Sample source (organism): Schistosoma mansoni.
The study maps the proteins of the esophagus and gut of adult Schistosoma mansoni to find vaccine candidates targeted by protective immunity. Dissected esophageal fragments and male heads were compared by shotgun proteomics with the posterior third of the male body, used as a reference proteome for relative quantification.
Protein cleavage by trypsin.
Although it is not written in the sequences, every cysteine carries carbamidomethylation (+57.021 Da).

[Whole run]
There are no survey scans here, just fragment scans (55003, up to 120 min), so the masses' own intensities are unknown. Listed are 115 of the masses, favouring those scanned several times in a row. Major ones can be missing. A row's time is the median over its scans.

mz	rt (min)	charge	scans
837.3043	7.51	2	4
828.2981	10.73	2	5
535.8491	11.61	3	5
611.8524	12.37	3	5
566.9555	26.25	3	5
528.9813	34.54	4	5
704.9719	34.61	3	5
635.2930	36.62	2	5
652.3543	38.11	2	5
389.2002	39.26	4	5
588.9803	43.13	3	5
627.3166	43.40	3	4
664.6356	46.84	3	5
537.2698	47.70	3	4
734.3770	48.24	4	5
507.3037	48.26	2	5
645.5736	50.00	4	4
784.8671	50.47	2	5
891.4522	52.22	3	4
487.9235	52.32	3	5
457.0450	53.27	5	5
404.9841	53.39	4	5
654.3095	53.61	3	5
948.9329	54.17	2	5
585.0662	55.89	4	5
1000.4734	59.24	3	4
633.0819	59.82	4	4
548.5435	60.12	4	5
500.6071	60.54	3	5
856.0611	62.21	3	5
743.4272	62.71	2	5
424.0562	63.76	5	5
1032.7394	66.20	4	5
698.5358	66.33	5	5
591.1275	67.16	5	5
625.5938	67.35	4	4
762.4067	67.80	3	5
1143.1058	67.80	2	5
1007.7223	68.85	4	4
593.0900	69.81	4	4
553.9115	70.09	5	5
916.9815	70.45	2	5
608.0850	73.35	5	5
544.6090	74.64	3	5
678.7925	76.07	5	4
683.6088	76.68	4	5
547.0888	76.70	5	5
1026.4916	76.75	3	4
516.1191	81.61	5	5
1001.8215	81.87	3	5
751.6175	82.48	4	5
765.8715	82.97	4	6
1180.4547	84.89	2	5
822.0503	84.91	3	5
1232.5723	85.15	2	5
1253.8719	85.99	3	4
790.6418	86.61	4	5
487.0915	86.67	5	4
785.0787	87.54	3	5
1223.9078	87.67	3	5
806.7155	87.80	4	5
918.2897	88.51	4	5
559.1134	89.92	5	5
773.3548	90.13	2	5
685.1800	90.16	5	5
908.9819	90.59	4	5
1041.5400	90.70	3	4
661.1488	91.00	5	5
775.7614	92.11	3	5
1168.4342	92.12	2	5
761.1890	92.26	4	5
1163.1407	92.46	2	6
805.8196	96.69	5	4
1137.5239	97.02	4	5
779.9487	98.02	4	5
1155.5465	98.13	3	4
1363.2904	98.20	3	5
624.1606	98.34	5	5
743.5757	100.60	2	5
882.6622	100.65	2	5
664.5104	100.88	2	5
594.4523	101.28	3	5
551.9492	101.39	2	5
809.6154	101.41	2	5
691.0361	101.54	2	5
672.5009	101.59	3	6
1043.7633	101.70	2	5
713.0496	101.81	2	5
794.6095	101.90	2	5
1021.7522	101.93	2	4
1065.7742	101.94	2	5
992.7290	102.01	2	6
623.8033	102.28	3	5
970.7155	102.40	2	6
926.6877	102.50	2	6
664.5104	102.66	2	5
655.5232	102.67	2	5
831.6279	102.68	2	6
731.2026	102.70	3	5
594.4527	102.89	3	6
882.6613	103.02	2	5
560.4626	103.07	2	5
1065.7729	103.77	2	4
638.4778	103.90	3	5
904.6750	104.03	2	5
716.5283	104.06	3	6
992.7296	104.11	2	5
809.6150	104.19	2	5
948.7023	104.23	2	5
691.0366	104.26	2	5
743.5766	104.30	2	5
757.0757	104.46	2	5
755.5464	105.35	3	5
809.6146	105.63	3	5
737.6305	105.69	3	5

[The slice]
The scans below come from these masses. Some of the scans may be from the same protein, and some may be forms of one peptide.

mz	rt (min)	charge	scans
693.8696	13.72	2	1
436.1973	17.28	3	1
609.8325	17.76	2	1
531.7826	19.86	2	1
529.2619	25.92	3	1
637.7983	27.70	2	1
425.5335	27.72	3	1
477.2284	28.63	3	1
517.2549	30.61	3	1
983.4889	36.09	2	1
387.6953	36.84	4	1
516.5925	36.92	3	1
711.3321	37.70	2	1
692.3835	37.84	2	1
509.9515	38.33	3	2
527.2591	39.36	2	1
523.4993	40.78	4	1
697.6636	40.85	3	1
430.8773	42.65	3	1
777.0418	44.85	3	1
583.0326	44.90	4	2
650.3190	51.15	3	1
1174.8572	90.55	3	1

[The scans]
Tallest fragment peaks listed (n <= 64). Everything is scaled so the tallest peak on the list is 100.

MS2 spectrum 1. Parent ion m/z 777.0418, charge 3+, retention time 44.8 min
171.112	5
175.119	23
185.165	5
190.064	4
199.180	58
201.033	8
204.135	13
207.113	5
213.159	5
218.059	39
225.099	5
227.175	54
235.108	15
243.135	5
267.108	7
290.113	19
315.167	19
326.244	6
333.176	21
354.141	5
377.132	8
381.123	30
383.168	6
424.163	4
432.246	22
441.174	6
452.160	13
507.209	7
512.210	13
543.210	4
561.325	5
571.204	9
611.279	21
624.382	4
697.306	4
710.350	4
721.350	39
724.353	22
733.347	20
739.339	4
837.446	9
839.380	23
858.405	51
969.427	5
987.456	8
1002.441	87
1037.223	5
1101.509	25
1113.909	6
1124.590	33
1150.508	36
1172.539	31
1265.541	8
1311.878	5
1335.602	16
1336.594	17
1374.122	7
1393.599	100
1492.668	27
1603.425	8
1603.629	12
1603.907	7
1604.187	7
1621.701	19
Ions assigned: 171.112 (VA internal), 175.119 (y1+), 185.165 (LV-CO internal), 199.180 (a2+), 213.159 (LV internal), 225.099 (SH internal), 227.175 (b2+), 267.108 (HE internal), 326.244 (b3+), 354.141 (SHE internal), 383.168 (ASSH internal), 441.174 (SSHE internal), 697.306 (y11++), 721.350 (y5+), 837.446 (b8+), 858.405 (y6+), 987.456 (y7+), 1002.441 (y17++), 1150.508 (y8+), 1265.541 (y9+), 1393.599 (y11+), 1492.668 (y12+), 1621.701 (y13+)
Likeliest peptide: ILVASSHEVGADYEHCCLLR
Confidence in the match: 0.99
From: Spectrin beta chain (A0A3Q0KNV9)

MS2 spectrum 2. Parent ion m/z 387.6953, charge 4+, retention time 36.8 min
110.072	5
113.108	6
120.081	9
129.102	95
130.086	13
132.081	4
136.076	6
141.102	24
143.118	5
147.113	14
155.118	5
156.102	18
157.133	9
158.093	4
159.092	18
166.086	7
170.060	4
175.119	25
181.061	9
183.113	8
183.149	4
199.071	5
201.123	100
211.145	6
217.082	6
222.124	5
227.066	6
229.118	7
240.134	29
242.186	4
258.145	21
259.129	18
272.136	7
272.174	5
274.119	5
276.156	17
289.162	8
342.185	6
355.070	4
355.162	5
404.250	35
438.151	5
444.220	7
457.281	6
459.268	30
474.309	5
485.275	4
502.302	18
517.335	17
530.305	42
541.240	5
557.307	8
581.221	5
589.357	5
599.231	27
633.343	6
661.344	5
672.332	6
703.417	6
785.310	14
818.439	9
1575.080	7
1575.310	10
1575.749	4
Ions assigned: 129.102 (y1-H2O+), 130.086 (y1-NH3+), 147.113 (y1+), 159.092 (immonium W), 201.123 (a2+), 229.118 (b2+), 258.145 (y2-H2O+), 259.129 (y2-NH3+), 276.156 (y2+), 404.250 (y3+), 517.335 (y4+), 557.307 (WIKE internal), 703.417 (y5+), 818.439 (y6+)
Likeliest peptide: DIEDEKDWIKEK
Confidence in the match: 0.99
From: Spectrin beta chain (A0A3Q0KNV9)
Probably mixed in: KYPLMAAVNR/3 at m/z 388.22, with 175.119 (y1+), 289.162 (y2+), 459.268 (y4+), 502.302 (b4+), 530.305 (y5+), 633.343 (b5+), 661.344 (y6+)

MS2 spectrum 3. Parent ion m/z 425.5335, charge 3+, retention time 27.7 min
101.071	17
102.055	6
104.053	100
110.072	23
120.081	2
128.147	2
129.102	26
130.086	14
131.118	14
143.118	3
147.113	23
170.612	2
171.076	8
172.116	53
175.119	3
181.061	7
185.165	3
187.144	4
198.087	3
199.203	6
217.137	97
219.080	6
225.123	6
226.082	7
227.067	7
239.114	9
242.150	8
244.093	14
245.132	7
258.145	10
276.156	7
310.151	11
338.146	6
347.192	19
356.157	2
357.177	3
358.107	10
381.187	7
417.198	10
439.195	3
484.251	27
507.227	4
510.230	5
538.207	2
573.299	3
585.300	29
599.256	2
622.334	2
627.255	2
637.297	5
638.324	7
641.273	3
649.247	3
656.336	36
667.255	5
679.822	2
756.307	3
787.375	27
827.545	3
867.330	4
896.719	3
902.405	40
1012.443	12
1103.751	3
Ions assigned: 101.071 (immonium Q), 102.055 (immonium E), 104.053 (immonium M), 110.072 (immonium H), 129.102 (y1-H2O+), 130.086 (y1-NH3+), 147.113 (y1+), 217.137 (a2+), 239.114 (TH internal), 242.150 (LQ internal), 244.093 (QD internal), 245.132 (b2+), 258.145 (y2-H2O+), 276.156 (y2+), 310.151 (ATH internal), 338.146 (HAE internal), 347.192 (y3+), 357.177 (LQD internal), 381.187 (ATHA internal), 439.195 (THAE internal), 484.251 (y4+), 507.227 (y9-NH3++), 585.300 (y5+), 638.324 (y6-H2O+), 656.336 (y6+), 787.375 (y7+), 902.405 (y8+), 1012.443 (y9-H2O+)
Likeliest peptide: MLQDMATHAEK
Confidence in the match: 0.99
From: Spectrin beta chain (A0A3Q0KNV9)

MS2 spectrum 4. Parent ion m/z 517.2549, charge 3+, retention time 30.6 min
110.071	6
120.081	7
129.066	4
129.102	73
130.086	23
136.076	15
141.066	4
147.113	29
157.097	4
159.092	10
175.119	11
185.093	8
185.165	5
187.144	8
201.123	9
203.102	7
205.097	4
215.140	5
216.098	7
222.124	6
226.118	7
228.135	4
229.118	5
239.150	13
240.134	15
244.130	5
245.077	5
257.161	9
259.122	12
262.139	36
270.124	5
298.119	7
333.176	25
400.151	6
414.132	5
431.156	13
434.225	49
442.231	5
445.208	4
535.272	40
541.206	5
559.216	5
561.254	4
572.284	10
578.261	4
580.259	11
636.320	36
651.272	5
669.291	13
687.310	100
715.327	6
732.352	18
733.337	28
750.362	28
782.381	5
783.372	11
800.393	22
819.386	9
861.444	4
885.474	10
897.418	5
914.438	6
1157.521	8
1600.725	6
Ions assigned: 120.081 (b2-H2O++), 129.102 (y1-H2O+), 130.086 (y1-NH3+), 147.113 (y1+), 159.092 (immonium W), 185.093 (TT-H2O internal), 201.123 (DL-CO internal), 203.102 (TT internal), 216.098 (NT internal), 222.124 (b3++), 228.135 (LN internal), 229.118 (DL internal), 239.150 (b2-H2O+), 240.134 (b2-NH3+), 244.130 (y2-H2O+), 245.077 (ED internal), 257.161 (b2+), 262.139 (y2+), 333.176 (y3+), 431.156 (WED internal), 434.225 (y4+), 535.272 (y5+), 559.216 (QWED internal), 572.284 (b4+), 636.320 (y6+), 687.310 (b5+), 732.352 (y7-H2O+), 733.337 (y7-NH3+), 750.362 (y7+), 782.381 (b6-H2O+), 783.372 (b6-NH3+), 800.393 (b6+), 897.418 (b7-NH3+), 914.438 (b7+)
Likeliest peptide: KQWEDLNTTTADK
Confidence in the match: 0.99
From: Spectrin beta chain (A0A3Q0KNV9)

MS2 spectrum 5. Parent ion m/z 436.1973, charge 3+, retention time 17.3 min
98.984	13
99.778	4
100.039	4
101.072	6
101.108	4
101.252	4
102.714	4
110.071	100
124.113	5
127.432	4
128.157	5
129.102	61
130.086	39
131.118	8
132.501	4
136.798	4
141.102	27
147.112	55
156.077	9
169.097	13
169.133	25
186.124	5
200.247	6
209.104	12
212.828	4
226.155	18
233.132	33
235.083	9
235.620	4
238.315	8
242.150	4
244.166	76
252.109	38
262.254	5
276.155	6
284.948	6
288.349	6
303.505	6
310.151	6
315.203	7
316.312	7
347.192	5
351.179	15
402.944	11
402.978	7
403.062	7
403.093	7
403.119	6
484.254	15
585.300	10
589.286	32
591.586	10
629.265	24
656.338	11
Relative to scan 3, the neutral mass is about 31.99 Da heavier. Recurring here: scan 3's y1+, y2+, y3+, y4+, y5+ and y6+.
Ions assigned: 101.072 (immonium Q), 101.108 (immonium K), 110.071 (immonium H), 129.102 (y1-H2O+), 130.086 (y1-NH3+), 147.112 (y1+), 233.132 (a2+), 276.155 (y2+), 310.151 (ATH internal), 347.192 (y3+), 484.254 (y4+), 585.300 (y5+), 656.338 (y6+)
Likeliest peptide: M[Oxidation]LQDM[Oxidation]ATHAEK
Confidence in the match: 0.99
From: Spectrin beta chain (A0A3Q0KNV9)

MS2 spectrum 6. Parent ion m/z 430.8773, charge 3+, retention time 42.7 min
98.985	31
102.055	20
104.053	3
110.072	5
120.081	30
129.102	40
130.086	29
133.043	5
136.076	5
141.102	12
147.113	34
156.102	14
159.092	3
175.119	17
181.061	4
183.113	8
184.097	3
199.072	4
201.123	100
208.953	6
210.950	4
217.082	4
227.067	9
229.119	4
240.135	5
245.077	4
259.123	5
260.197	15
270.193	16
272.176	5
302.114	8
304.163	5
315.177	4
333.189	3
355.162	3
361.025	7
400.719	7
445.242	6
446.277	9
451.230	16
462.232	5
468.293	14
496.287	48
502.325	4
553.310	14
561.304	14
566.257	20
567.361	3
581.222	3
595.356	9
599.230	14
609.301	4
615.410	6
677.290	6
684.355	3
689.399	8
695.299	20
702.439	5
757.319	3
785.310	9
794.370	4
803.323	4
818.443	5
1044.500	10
Against scan 2, the neutral mass is about 257.14 Da lighter. The peaks in common include scan 2's b2+ and y1+. Moved by the same mass: that scan's y4+ to 260.197 (y2+ here), y5+ to 446.277 (y3+ here), y6+ to 561.304 (y4+ here).
Ions assigned: 102.055 (immonium E), 129.102 (y1-H2O+), 130.086 (y1-NH3+), 147.113 (y1+), 159.092 (immonium W), 201.123 (a2+), 229.119 (b2+), 260.197 (y2+), 400.719 (y6-H2O++), 446.277 (y3+), 561.304 (y4+), 689.399 (y5+), 818.443 (y6+), 1044.500 (y8-H2O+)
Likeliest peptide: DIEDEKDWIK
Confidence in the match: 0.99
From: Spectrin beta chain (A0A3Q0KNV9)
Probably mixed in: RLPEVEDFER/3 at m/z 430.55, with 175.119 (y1+), 270.193 (b2+), 304.163 (y2+), 451.230 (y3+), 496.287 (b4+), 566.257 (y4+), 595.356 (b5+), 695.299 (y5+), 794.370 (y6+)

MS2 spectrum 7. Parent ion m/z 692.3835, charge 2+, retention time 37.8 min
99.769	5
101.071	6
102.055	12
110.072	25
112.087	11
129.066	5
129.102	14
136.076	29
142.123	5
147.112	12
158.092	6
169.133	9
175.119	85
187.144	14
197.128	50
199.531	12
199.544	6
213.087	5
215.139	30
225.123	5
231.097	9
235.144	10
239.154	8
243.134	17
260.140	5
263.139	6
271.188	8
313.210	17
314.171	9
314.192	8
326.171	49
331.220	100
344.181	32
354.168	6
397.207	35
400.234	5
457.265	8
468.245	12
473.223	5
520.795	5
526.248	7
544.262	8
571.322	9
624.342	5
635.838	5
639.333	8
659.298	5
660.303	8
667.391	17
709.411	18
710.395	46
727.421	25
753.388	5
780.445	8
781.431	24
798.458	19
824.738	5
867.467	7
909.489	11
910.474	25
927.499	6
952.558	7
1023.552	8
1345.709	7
Ions assigned: 102.055 (immonium E), 112.087 (immonium R-NH3), 158.092 (y1-NH3+), 175.119 (y1+), 187.144 (a2+), 197.128 (b2-H2O+), 213.087 (TE-H2O internal), 215.139 (b2+), 225.123 (EL-H2O internal), 231.097 (TE internal), 243.134 (EL internal), 313.210 (y2-H2O+), 314.171 (LEA internal), 314.192 (y2-NH3+), 326.171 (b3-H2O+), 331.220 (y2+), 344.181 (b3+), 397.207 (PLAD internal), 457.265 (b4+), 473.223 (TELE internal), 520.795 (y9++), 635.838 (y11++), 639.333 (b6-H2O+), 709.411 (y6-H2O+), 710.395 (y6-NH3+), 727.421 (y6+), 780.445 (y7-H2O+), 781.431 (y7-NH3+), 798.458 (y7+), 909.489 (y8-H2O+), 910.474 (y8-NH3+), 927.499 (y8+), 1023.552 (y9-NH3+)
Likeliest peptide: LTELEAPLADRR
Confidence in the match: 0.99
From: Spectrin beta chain (A0A3Q0KNV9)

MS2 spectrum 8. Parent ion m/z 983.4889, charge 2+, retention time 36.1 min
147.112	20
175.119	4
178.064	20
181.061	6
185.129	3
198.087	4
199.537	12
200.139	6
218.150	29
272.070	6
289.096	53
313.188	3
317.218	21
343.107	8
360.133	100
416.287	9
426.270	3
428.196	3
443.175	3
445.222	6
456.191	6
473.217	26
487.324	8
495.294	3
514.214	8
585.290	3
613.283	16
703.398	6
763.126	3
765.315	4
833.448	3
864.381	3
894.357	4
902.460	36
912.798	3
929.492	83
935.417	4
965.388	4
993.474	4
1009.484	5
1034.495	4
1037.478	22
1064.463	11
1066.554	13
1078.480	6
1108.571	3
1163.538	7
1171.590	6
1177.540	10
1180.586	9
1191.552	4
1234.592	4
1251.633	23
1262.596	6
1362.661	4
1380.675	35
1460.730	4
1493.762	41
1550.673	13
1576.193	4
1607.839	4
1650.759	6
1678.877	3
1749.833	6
Ions assigned: 147.112 (y1+), 185.129 (AL internal), 200.139 (y2-H2O+), 218.150 (y2+), 272.070 (b2-NH3+), 289.096 (b2+), 313.188 (QAL internal), 317.218 (y3+), 343.107 (b3-NH3+), 360.133 (b3+), 416.287 (y4+), 426.270 (QALL internal), 443.175 (PESE internal), 445.222 (a4+), 456.191 (b4-NH3+), 473.217 (b4+), 487.324 (y5+), 514.214 (PESEA internal), 613.283 (PESEAV internal), 703.398 (y7+), 929.492 (y9+), 1009.484 (a9+), 1037.478 (b9+), 1066.554 (y10+), 1180.586 (y11+), 1251.633 (y12+), 1362.661 (y13-H2O+), 1380.675 (y13+), 1493.762 (y14+)
Likeliest peptide: CQALLEANHPESEAVVAK
Confidence in the match: 0.99
From: Spectrin beta chain (A0A3Q0KNV9)

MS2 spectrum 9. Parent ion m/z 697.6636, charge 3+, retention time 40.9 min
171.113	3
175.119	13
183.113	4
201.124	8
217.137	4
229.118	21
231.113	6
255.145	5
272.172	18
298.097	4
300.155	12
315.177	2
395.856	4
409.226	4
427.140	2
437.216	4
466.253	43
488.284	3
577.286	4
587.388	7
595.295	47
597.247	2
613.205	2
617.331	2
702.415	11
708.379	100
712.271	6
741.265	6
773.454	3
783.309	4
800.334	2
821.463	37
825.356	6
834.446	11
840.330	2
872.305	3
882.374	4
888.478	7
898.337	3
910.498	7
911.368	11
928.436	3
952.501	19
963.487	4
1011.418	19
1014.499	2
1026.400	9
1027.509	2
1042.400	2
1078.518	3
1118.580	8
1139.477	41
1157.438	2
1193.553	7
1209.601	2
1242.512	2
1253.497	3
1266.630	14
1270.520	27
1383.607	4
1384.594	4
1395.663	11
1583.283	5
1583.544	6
Ions assigned: 171.113 (AV internal), 175.119 (y1+), 201.124 (a2+), 229.118 (b2+), 255.145 (y2-NH3+), 272.172 (y2+), 298.097 (CH internal), 300.155 (b3+), 409.226 (y3+), 427.140 (CHE internal), 437.216 (LEGH internal), 466.253 (y4+), 577.286 (y5-H2O+), 595.295 (y5+), 708.379 (y6+), 821.463 (y7+), 825.356 (b7+), 882.374 (b8+), 952.501 (y8+), 1011.418 (b9+), 1139.477 (b10+), 1209.601 (y10+), 1253.497 (b11-NH3+), 1266.630 (y11+), 1270.520 (b11+), 1383.607 (b12+), 1395.663 (y12+)
Likeliest peptide: IDAVCHEGEQMILEGHPR
Confidence in the match: 0.99
From: Spectrin beta chain (A0A3Q0KNV9)

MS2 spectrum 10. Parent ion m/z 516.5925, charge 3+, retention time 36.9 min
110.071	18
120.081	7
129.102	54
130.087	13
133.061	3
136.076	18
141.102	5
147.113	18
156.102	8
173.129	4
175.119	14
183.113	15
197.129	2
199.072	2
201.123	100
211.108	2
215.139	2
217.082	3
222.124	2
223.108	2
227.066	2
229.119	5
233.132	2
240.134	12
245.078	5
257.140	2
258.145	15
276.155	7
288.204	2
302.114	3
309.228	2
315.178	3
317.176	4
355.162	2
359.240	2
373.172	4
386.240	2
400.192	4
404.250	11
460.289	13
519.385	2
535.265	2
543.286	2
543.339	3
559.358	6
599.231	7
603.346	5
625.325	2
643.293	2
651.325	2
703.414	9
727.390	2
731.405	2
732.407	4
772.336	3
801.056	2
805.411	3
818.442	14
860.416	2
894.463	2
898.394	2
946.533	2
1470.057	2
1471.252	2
Same neutral mass as scan 2, at another charge and at about the same time. The peaks in common include that scan's b2+, y1+, y2+, y3+, y5+ and y6+.
Ions assigned: 129.102 (y1-H2O+), 130.087 (y1-NH3+), 147.113 (y1+), 201.123 (a2+), 211.108 (b2-H2O+), 217.082 (ED-CO internal), 227.066 (ED-H2O internal), 229.119 (b2+), 245.078 (ED internal), 258.145 (y2-H2O+), 276.155 (y2+), 302.114 (DW internal), 355.162 (DEK-H2O internal), 373.172 (DEK internal), 386.240 (y3-H2O+), 404.250 (y3+), 651.325 (y10-H2O++), 703.414 (y5+), 818.442 (y6+), 946.533 (y7+)
Likeliest peptide: DIEDEKDWIKEK
Confidence in the match: 0.99
From: Spectrin beta chain (A0A3Q0KNV9)

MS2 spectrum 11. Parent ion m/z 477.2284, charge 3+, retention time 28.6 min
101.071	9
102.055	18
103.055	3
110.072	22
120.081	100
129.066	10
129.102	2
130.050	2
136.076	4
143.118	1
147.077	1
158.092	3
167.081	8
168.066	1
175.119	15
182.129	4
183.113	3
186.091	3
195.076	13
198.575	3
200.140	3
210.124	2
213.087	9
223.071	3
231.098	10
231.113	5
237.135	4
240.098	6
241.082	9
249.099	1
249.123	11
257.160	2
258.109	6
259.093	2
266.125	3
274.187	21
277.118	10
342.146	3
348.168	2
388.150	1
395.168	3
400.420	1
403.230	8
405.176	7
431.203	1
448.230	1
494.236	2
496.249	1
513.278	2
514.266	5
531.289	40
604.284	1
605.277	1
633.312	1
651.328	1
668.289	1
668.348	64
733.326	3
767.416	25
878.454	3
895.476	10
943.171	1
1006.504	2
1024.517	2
Ions assigned: 101.071 (immonium Q), 102.055 (a1+), 110.072 (immonium H), 120.081 (immonium F), 158.092 (y1-NH3+), 175.119 (y1+), 231.098 (a2+), 237.135 (VH internal), 240.098 (EQ-H2O internal), 241.082 (b2-H2O+), 249.123 (EF-CO internal), 257.160 (y2-NH3+), 258.109 (EQ internal), 259.093 (b2+), 266.125 (HQ internal), 274.187 (y2+), 277.118 (EF internal), 388.150 (b3-H2O+), 395.168 (HQE internal), 403.230 (y3+), 405.176 (FEQ internal), 494.236 (EQVH internal), 513.278 (y4-H2O+), 514.266 (y4-NH3+), 531.289 (y4+), 668.348 (y5+), 767.416 (y6+), 878.454 (y7-NH3+), 895.476 (y7+), 1006.504 (y8-H2O+), 1024.517 (y8+)
Likeliest peptide: EEFEQVHQEVR
Confidence in the match: 0.99
From: Spectrin beta chain (A0A3Q0KNV9)

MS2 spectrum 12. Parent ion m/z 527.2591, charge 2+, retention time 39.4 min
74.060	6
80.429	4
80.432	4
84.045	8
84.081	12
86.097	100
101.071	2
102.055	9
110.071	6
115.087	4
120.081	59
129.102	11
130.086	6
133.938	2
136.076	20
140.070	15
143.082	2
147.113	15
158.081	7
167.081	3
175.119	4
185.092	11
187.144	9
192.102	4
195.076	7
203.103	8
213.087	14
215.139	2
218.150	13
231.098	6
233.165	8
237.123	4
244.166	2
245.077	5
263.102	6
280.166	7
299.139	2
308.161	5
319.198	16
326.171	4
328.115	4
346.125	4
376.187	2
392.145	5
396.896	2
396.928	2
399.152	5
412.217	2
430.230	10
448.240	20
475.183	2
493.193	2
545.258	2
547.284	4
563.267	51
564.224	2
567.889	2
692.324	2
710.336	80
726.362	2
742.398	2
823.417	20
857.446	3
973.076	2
Ions assigned: 74.060 (immonium T), 84.045 (immonium E-H2O), 84.081 (immonium K-NH3), 86.097 (immonium L/I), 102.055 (a1+), 120.081 (immonium F), 129.102 (y1-H2O+), 130.086 (y1-NH3+), 147.113 (y1+), 187.144 (TL-CO internal), 203.103 (a2+), 213.087 (b2-H2O+), 215.139 (TL internal), 218.150 (y2+), 231.098 (b2+), 245.077 (DE internal), 263.102 (FD internal), 319.198 (y3+), 326.171 (b3-H2O+), 328.115 (DET-H2O internal), 346.125 (DET internal), 376.187 (LFD internal), 392.145 (FDE internal), 412.217 (y7++), 430.230 (y4-H2O+), 448.240 (y4+), 493.193 (FDET internal), 545.258 (y5-H2O+), 563.267 (y5+), 692.324 (y6-H2O+), 710.336 (y6+), 823.417 (y7+)
Likeliest peptide: ETLFDETAK
Confidence in the match: 0.99
From: Spectrin beta chain (A0A3Q0KNV9)

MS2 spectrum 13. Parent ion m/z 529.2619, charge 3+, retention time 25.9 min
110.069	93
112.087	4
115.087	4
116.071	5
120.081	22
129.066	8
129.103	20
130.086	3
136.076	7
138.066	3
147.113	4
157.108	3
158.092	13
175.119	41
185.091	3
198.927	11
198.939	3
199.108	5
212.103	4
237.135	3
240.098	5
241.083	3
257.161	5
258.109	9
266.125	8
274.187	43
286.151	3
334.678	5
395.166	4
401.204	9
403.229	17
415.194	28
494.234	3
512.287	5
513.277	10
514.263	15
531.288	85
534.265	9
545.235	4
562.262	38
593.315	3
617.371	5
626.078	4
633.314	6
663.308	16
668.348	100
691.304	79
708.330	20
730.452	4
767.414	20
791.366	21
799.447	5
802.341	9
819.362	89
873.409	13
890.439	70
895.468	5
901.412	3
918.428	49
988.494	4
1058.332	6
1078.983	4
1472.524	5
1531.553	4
Against scan 11, the neutral mass is about 156.10 Da heavier. The peaks in common include that scan's y1+, y2+, y3+, y4+, y5+, y6+ and y7+. Moved by the same mass: scan 11's b2+ to 415.194 (b3+ here).
Ions assigned: 110.069 (immonium H), 112.087 (immonium R-NH3), 120.081 (immonium F), 157.108 (y1-H2O+), 158.092 (y1-NH3+), 175.119 (y1+), 237.135 (VH internal), 240.098 (EQ-H2O internal), 257.161 (y2-NH3+), 258.109 (EQ internal), 266.125 (HQ internal), 274.187 (y2+), 286.151 (b2+), 334.678 (y5++), 395.166 (HQE internal), 403.229 (y3+), 415.194 (b3+), 494.234 (EQVH internal), 513.277 (y4-H2O+), 514.263 (y4-NH3+), 531.288 (y4+), 534.265 (a4+), 545.235 (b4-NH3+), 562.262 (b4+), 663.308 (a5+), 668.348 (y5+), 691.304 (b5+), 767.414 (y6+), 791.366 (a6+), 802.341 (b6-NH3+), 819.362 (b6+), 890.439 (a7+), 895.468 (y7+), 901.412 (b7-NH3+), 918.428 (b7+)
Likeliest peptide: REEFEQVHQEVR
Confidence in the match: 0.99
From: Spectrin beta chain (A0A3Q0KNV9)

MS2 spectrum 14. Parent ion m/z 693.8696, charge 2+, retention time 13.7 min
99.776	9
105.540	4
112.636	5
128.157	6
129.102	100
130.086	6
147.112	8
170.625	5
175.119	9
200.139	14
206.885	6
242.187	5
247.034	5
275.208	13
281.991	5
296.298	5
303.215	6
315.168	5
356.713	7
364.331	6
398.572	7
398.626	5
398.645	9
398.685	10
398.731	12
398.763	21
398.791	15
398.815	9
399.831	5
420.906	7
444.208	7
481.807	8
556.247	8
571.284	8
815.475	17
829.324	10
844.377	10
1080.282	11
Ions assigned: 129.102 (y1-H2O+), 130.086 (y1-NH3+), 147.112 (y1+), 200.139 (b2+), 275.208 (y2+), 315.168 (b3+), 398.685 (b8-H2O++), 444.208 (b4+), 815.475 (y8+)
Likeliest peptide: AKDEQGANNAIKK
Confidence in the match: 0.95
From: Spectrin beta chain (A0A3Q0KNV9)

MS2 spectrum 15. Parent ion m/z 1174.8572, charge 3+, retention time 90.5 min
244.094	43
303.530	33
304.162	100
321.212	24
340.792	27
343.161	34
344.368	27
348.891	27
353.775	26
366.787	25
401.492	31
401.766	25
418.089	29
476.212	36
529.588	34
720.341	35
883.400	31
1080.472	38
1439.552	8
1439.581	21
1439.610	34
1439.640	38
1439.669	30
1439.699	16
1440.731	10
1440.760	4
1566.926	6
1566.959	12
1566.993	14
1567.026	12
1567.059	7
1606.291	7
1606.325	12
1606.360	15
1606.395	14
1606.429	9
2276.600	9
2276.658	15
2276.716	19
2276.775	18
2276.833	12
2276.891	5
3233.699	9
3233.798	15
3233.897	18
Ions assigned: 244.094 (b2+), 304.162 (y2+), 343.161 (b3+), 476.212 (y4+), 720.341 (y6+), 883.400 (y7+), 1439.640 (y12+)
Likeliest peptide: NEVAQQYLFDASEAEAWMGEQELYLMGDER
Confidence in the match: 0.60
From: Spectrin beta chain (A0A3Q0KNV9), if the peptide is right

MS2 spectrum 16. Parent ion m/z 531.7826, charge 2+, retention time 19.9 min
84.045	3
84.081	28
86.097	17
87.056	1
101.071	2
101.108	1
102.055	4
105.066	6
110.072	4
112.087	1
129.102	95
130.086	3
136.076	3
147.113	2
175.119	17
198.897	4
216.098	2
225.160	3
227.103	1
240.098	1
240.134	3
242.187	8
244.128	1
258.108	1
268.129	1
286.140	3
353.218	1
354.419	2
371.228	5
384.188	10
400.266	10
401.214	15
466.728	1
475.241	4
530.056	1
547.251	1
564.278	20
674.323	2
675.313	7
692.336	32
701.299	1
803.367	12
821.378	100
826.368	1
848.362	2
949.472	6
Ions assigned: 84.045 (immonium E-H2O), 84.081 (immonium K-NH3), 86.097 (immonium L/I), 101.071 (immonium Q), 101.108 (immonium K), 102.055 (immonium E), 112.087 (immonium R-NH3), 136.076 (immonium Y), 175.119 (y1+), 225.160 (b2-NH3+), 227.103 (PE internal), 240.098 (EQ-H2O internal), 242.187 (b2+), 258.108 (EQ internal), 353.218 (b3-H2O+), 371.228 (b3+), 384.188 (y3-NH3+), 401.214 (y3+), 466.728 (y7-NH3++), 475.241 (y7++), 547.251 (y4-NH3+), 564.278 (y4+), 674.323 (y5-H2O+), 675.313 (y5-NH3+), 692.336 (y5+), 803.367 (y6-H2O+), 821.378 (y6+), 949.472 (y7+)
Likeliest peptide: LKEQYPER
Confidence in the match: 0.99
From: Spectrin beta chain (A0A3Q0KNV9)

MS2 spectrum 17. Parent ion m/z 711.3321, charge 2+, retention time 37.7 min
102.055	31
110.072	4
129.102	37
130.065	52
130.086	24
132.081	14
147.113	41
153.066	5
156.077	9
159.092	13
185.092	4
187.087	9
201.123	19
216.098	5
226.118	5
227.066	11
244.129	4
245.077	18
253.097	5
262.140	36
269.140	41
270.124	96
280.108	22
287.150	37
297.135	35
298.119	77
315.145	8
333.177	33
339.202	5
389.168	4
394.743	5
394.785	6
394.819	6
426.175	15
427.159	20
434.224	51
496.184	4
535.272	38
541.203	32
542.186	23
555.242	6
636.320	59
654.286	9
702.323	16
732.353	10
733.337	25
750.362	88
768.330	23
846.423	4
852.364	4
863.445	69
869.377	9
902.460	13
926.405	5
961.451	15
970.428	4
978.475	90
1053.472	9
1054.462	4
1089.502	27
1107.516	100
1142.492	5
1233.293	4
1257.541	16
Against scan 4, this peptide measures about 128.09 Da lighter. Shared peaks include that scan's y1+, y2+, y3+, y4+, y5+, y6+ and y7+.
Ions assigned: 102.055 (immonium E), 129.102 (y1-H2O+), 130.086 (y1-NH3+), 147.113 (y1+), 159.092 (immonium W), 216.098 (NT internal), 227.066 (ED-H2O internal), 244.129 (y2-H2O+), 245.077 (ED internal), 262.140 (y2+), 287.150 (a2+), 297.135 (b2-H2O+), 298.119 (b2-NH3+), 315.145 (b2+), 333.177 (y3+), 389.168 (TTAD internal), 426.175 (b3-H2O+), 427.159 (b3-NH3+), 434.224 (y4+), 535.272 (y5+), 541.203 (b4-H2O+), 542.186 (b4-NH3+), 636.320 (y6+), 654.286 (b5-H2O+), 702.323 (parent-H2O++), 732.353 (y7-H2O+), 733.337 (y7-NH3+), 750.362 (y7+), 768.330 (b6-H2O+), 846.423 (y8-NH3+), 863.445 (y8+), 869.377 (b7-H2O+), 961.451 (y9-NH3+), 970.428 (b8-H2O+), 978.475 (y9+), 1107.516 (y10+), 1257.541 (b11-H2O+)
Likeliest peptide: QWEDLNTTTADK
Confidence in the match: 0.99
From: Spectrin beta chain (A0A3Q0KNV9)

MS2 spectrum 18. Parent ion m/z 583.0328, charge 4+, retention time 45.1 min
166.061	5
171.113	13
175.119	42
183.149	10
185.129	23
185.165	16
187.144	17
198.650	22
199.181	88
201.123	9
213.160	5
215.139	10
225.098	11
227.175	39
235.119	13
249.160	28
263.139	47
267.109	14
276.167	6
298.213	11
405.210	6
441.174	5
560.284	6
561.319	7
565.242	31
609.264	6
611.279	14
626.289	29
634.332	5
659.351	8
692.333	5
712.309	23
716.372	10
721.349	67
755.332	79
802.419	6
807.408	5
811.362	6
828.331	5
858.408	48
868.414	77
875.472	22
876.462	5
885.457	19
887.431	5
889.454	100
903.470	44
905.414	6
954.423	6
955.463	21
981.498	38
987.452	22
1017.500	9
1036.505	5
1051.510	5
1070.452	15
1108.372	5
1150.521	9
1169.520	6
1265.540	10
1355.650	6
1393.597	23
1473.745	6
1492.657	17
Same neutral mass as scan 1, at another charge and at about the same time. The peaks in common include that scan's y1+, y5+, y6+, y7+, y8+, y9+, y11+ and y12+.
Ions assigned: 175.119 (y1+), 199.181 (a2+), 227.175 (b2+), 441.174 (SSHE internal), 561.319 (y4+), 721.349 (y5+), 811.362 (y13++), 858.408 (y6+), 987.452 (y7+), 1150.521 (y8+), 1265.540 (y9+), 1393.597 (y11+), 1492.657 (y12+)
Likeliest peptide: ILVASSHEVGADYEHCCLLR
Confidence in the match: 0.99
From: Spectrin beta chain (A0A3Q0KNV9)

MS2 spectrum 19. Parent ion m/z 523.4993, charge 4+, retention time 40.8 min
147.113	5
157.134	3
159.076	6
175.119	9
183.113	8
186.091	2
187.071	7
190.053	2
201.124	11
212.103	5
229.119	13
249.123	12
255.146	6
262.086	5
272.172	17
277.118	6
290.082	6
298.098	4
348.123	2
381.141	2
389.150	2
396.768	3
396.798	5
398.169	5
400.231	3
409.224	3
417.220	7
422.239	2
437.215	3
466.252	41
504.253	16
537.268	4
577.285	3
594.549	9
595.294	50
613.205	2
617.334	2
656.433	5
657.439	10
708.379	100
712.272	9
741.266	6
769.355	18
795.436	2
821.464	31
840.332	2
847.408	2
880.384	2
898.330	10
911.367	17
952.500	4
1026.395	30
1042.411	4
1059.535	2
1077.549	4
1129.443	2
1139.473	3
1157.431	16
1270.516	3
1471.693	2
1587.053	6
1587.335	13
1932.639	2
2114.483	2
Same neutral mass as scan 9, at another charge and at about the same time. Recurring here: that scan's b11+, y1+, y2+, y4+, y5+, y6+, y7+ and y8+.
Ions assigned: 159.076 (DA-CO internal), 175.119 (y1+), 187.071 (DA internal), 201.124 (a2+), 229.119 (b2+), 255.146 (y2-NH3+), 272.172 (y2+), 298.098 (CH internal), 389.150 (EQM internal), 437.215 (LEGH internal), 466.252 (y4+), 577.285 (y5-H2O+), 595.294 (y5+), 708.379 (y6+), 821.464 (y7+), 952.500 (y8+), 1139.473 (b10+), 1270.516 (b11+)
Likeliest peptide: IDAVCHEGEQMILEGHPR
Confidence in the match: 0.99
From: Spectrin beta chain (A0A3Q0KNV9)

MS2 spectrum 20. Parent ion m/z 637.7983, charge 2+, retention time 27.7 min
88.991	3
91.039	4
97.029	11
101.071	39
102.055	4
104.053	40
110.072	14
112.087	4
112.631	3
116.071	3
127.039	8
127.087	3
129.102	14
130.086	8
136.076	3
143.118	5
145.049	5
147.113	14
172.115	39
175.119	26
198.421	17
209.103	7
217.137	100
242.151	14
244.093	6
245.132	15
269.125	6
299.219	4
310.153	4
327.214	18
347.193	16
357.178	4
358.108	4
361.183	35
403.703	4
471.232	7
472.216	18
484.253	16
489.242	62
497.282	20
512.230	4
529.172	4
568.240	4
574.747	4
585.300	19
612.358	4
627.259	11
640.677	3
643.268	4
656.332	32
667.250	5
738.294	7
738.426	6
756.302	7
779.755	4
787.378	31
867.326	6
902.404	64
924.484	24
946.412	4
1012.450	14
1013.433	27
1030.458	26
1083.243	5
The same neutral mass as scan 3, at another charge and at about the same time. The peaks in common include that scan's b2+, y1+, y3+, y4+, y5+, y6+, y7+ and y8+.
Ions assigned: 101.071 (immonium Q), 102.055 (immonium E), 104.053 (immonium M), 110.072 (immonium H), 129.102 (y1-H2O+), 130.086 (y1-NH3+), 147.113 (y1+), 209.103 (HA internal), 217.137 (a2+), 242.151 (LQ internal), 244.093 (QD internal), 245.132 (b2+), 310.153 (ATH internal), 347.193 (y3+), 357.178 (LQD internal), 484.253 (y4+), 585.300 (y5+), 656.332 (y6+), 787.378 (y7+), 902.404 (y8+), 1012.450 (y9-H2O+), 1013.433 (y9-NH3+), 1030.458 (y9+)
Likeliest peptide: MLQDMATHAEK
Confidence in the match: 0.99
From: Spectrin beta chain (A0A3Q0KNV9)

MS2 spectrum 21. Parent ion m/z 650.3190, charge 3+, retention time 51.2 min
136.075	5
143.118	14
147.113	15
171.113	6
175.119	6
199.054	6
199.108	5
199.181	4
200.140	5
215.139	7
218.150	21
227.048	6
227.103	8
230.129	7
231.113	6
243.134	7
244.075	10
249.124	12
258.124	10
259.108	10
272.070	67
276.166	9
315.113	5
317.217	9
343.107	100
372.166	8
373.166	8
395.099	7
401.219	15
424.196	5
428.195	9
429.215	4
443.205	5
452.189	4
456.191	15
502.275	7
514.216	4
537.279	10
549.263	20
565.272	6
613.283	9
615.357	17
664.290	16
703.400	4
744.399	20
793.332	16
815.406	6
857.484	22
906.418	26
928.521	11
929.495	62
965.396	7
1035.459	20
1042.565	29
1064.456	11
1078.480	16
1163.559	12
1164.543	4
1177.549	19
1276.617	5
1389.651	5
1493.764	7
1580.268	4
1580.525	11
Ions assigned: 147.113 (y1+), 200.140 (y2-H2O+), 218.150 (y2+), 244.075 (a2+), 272.070 (b2+), 315.113 (a3+), 317.217 (y3+), 343.107 (b3+), 428.195 (a4+), 452.189 (EANH internal), 456.191 (b4+), 514.216 (PESEA internal), 613.283 (PESEAV internal), 703.400 (y7+), 929.495 (y9+), 1493.764 (y14+)
Likeliest peptide: CQ[Ammonia-loss]ALLEANHPESEAVVAK
Confidence in the match: 0.40
From: Spectrin beta chain (A0A3Q0KNV9), if the peptide is right

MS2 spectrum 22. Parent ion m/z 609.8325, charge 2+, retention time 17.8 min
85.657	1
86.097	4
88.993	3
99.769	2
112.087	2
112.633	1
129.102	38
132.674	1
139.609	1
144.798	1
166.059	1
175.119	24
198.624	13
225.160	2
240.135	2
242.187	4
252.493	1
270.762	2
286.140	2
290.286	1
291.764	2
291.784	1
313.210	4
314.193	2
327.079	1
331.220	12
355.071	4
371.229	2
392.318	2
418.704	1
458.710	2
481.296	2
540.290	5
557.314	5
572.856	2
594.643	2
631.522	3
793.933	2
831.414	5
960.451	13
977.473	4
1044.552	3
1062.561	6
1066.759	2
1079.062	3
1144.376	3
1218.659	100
Relative to scan 16, this peptide measures about 156.10 Da heavier. The peaks in common include that scan's b2+, b3+ and y1+. Shifted by that mass: that scan's y3+ to 557.314 (y4+ here), y6+ to 977.473 (y7+ here).
Ions assigned: 86.097 (immonium L/I), 112.087 (immonium R-NH3), 175.119 (y1+), 225.160 (b2-NH3+), 242.187 (b2+), 313.210 (y2-H2O+), 314.193 (y2-NH3+), 331.220 (y2+), 371.229 (b3+), 540.290 (y4-NH3+), 557.314 (y4+), 831.414 (y6-NH3+), 960.451 (y7-NH3+), 977.473 (y7+), 1044.552 (b8+), 1218.659 (parent+)
Likeliest peptide: LKEQYPERR
Confidence in the match: 0.99
From: Spectrin beta chain (A0A3Q0KNV9)

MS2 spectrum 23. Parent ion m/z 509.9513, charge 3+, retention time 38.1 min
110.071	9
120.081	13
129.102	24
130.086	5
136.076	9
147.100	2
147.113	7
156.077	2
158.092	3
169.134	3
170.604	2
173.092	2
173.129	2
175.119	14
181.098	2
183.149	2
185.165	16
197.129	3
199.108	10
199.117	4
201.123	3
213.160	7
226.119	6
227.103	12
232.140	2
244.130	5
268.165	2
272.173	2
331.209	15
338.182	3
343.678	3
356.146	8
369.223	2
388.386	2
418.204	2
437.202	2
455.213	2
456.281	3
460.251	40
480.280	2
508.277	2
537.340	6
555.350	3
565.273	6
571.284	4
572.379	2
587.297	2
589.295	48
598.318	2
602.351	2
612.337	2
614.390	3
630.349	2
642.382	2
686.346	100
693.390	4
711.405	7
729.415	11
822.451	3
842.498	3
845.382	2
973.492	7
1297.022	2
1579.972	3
Ions assigned: 158.092 (y1-NH3+), 173.129 (SI-CO internal), 175.119 (y1+), 185.165 (a2+), 199.108 (PE-CO internal), 201.123 (SI internal), 213.160 (b2+), 227.103 (PE internal), 232.140 (y2+), 244.130 (DK internal), 331.209 (y3+), 343.678 (y6++), 356.146 (PEE internal), 455.213 (PEEV internal), 456.281 (b4+), 460.251 (y4+), 537.340 (b5-H2O+), 555.350 (b5+), 571.284 (y5-H2O+), 589.295 (y5+), 614.390 (a6+), 642.382 (b6+), 686.346 (y6+), 711.405 (b7-H2O+), 729.415 (b7+), 842.498 (b8+), 973.492 (y9+)
Likeliest peptide: IVDKVSSIPEEVGR
Confidence in the match: 0.99
From: Spectrin beta chain (A0A3Q0KNV9)

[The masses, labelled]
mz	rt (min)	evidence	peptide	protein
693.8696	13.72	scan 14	AKDEQGANNAIKK	Spectrin beta chain (A0A3Q0KNV9)
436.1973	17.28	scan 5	M[Oxidation]LQDM[Oxidation]ATHAEK	Spectrin beta chain (A0A3Q0KNV9)
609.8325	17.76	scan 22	LKEQYPERR	Spectrin beta chain (A0A3Q0KNV9)
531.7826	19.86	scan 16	LKEQYPER	Spectrin beta chain (A0A3Q0KNV9)
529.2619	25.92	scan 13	REEFEQVHQEVR	Spectrin beta chain (A0A3Q0KNV9)
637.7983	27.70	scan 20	MLQDMATHAEK	Spectrin beta chain (A0A3Q0KNV9)
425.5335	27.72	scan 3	MLQDMATHAEK	Spectrin beta chain (A0A3Q0KNV9)
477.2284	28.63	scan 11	EEFEQVHQEVR	Spectrin beta chain (A0A3Q0KNV9)
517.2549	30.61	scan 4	KQWEDLNTTTADK	Spectrin beta chain (A0A3Q0KNV9)
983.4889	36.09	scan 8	CQALLEANHPESEAVVAK	Spectrin beta chain (A0A3Q0KNV9)
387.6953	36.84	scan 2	DIEDEKDWIKEK	Spectrin beta chain (A0A3Q0KNV9)
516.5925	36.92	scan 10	DIEDEKDWIKEK	Spectrin beta chain (A0A3Q0KNV9)
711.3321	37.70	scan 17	QWEDLNTTTADK	Spectrin beta chain (A0A3Q0KNV9)
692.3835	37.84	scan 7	LTELEAPLADRR	Spectrin beta chain (A0A3Q0KNV9)
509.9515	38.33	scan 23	IVDKVSSIPEEVGR	Spectrin beta chain (A0A3Q0KNV9)
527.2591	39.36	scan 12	ETLFDETAK	Spectrin beta chain (A0A3Q0KNV9)
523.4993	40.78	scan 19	IDAVCHEGEQMILEGHPR	Spectrin beta chain (A0A3Q0KNV9)
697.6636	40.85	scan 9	IDAVCHEGEQMILEGHPR	Spectrin beta chain (A0A3Q0KNV9)
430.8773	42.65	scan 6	DIEDEKDWIK	Spectrin beta chain (A0A3Q0KNV9)
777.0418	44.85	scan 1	ILVASSHEVGADYEHCCLLR	Spectrin beta chain (A0A3Q0KNV9)
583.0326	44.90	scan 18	ILVASSHEVGADYEHCCLLR	Spectrin beta chain (A0A3Q0KNV9)
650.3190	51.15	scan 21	CQ[Ammonia-loss]ALLEANHPESEAVVAK (only a guess)	Spectrin beta chain (A0A3Q0KNV9), if the peptide is right
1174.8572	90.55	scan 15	NEVAQQYLFDASEAEAWMGEQELYLMGDER (uncertain)	Spectrin beta chain (A0A3Q0KNV9), if the peptide is right

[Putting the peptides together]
- Scans 1, 2, 3, 4, 5, 6, 7, 8, 9, 10, 11, 12, 13, 14, 16, 17, 18, 19, 20, 22 and 23: 16 peptides of Spectrin beta chain (A0A3Q0KNV9). These scans cover residues 1365-1377, 1387-1395, 1444-1474, 1477-1488, 1503-1514, 1552-1569, 1631-1643, 1665-1682, 1728-1747 and 1831-1844 of its 2340 residues. Scans 15 and 21 may belong here too.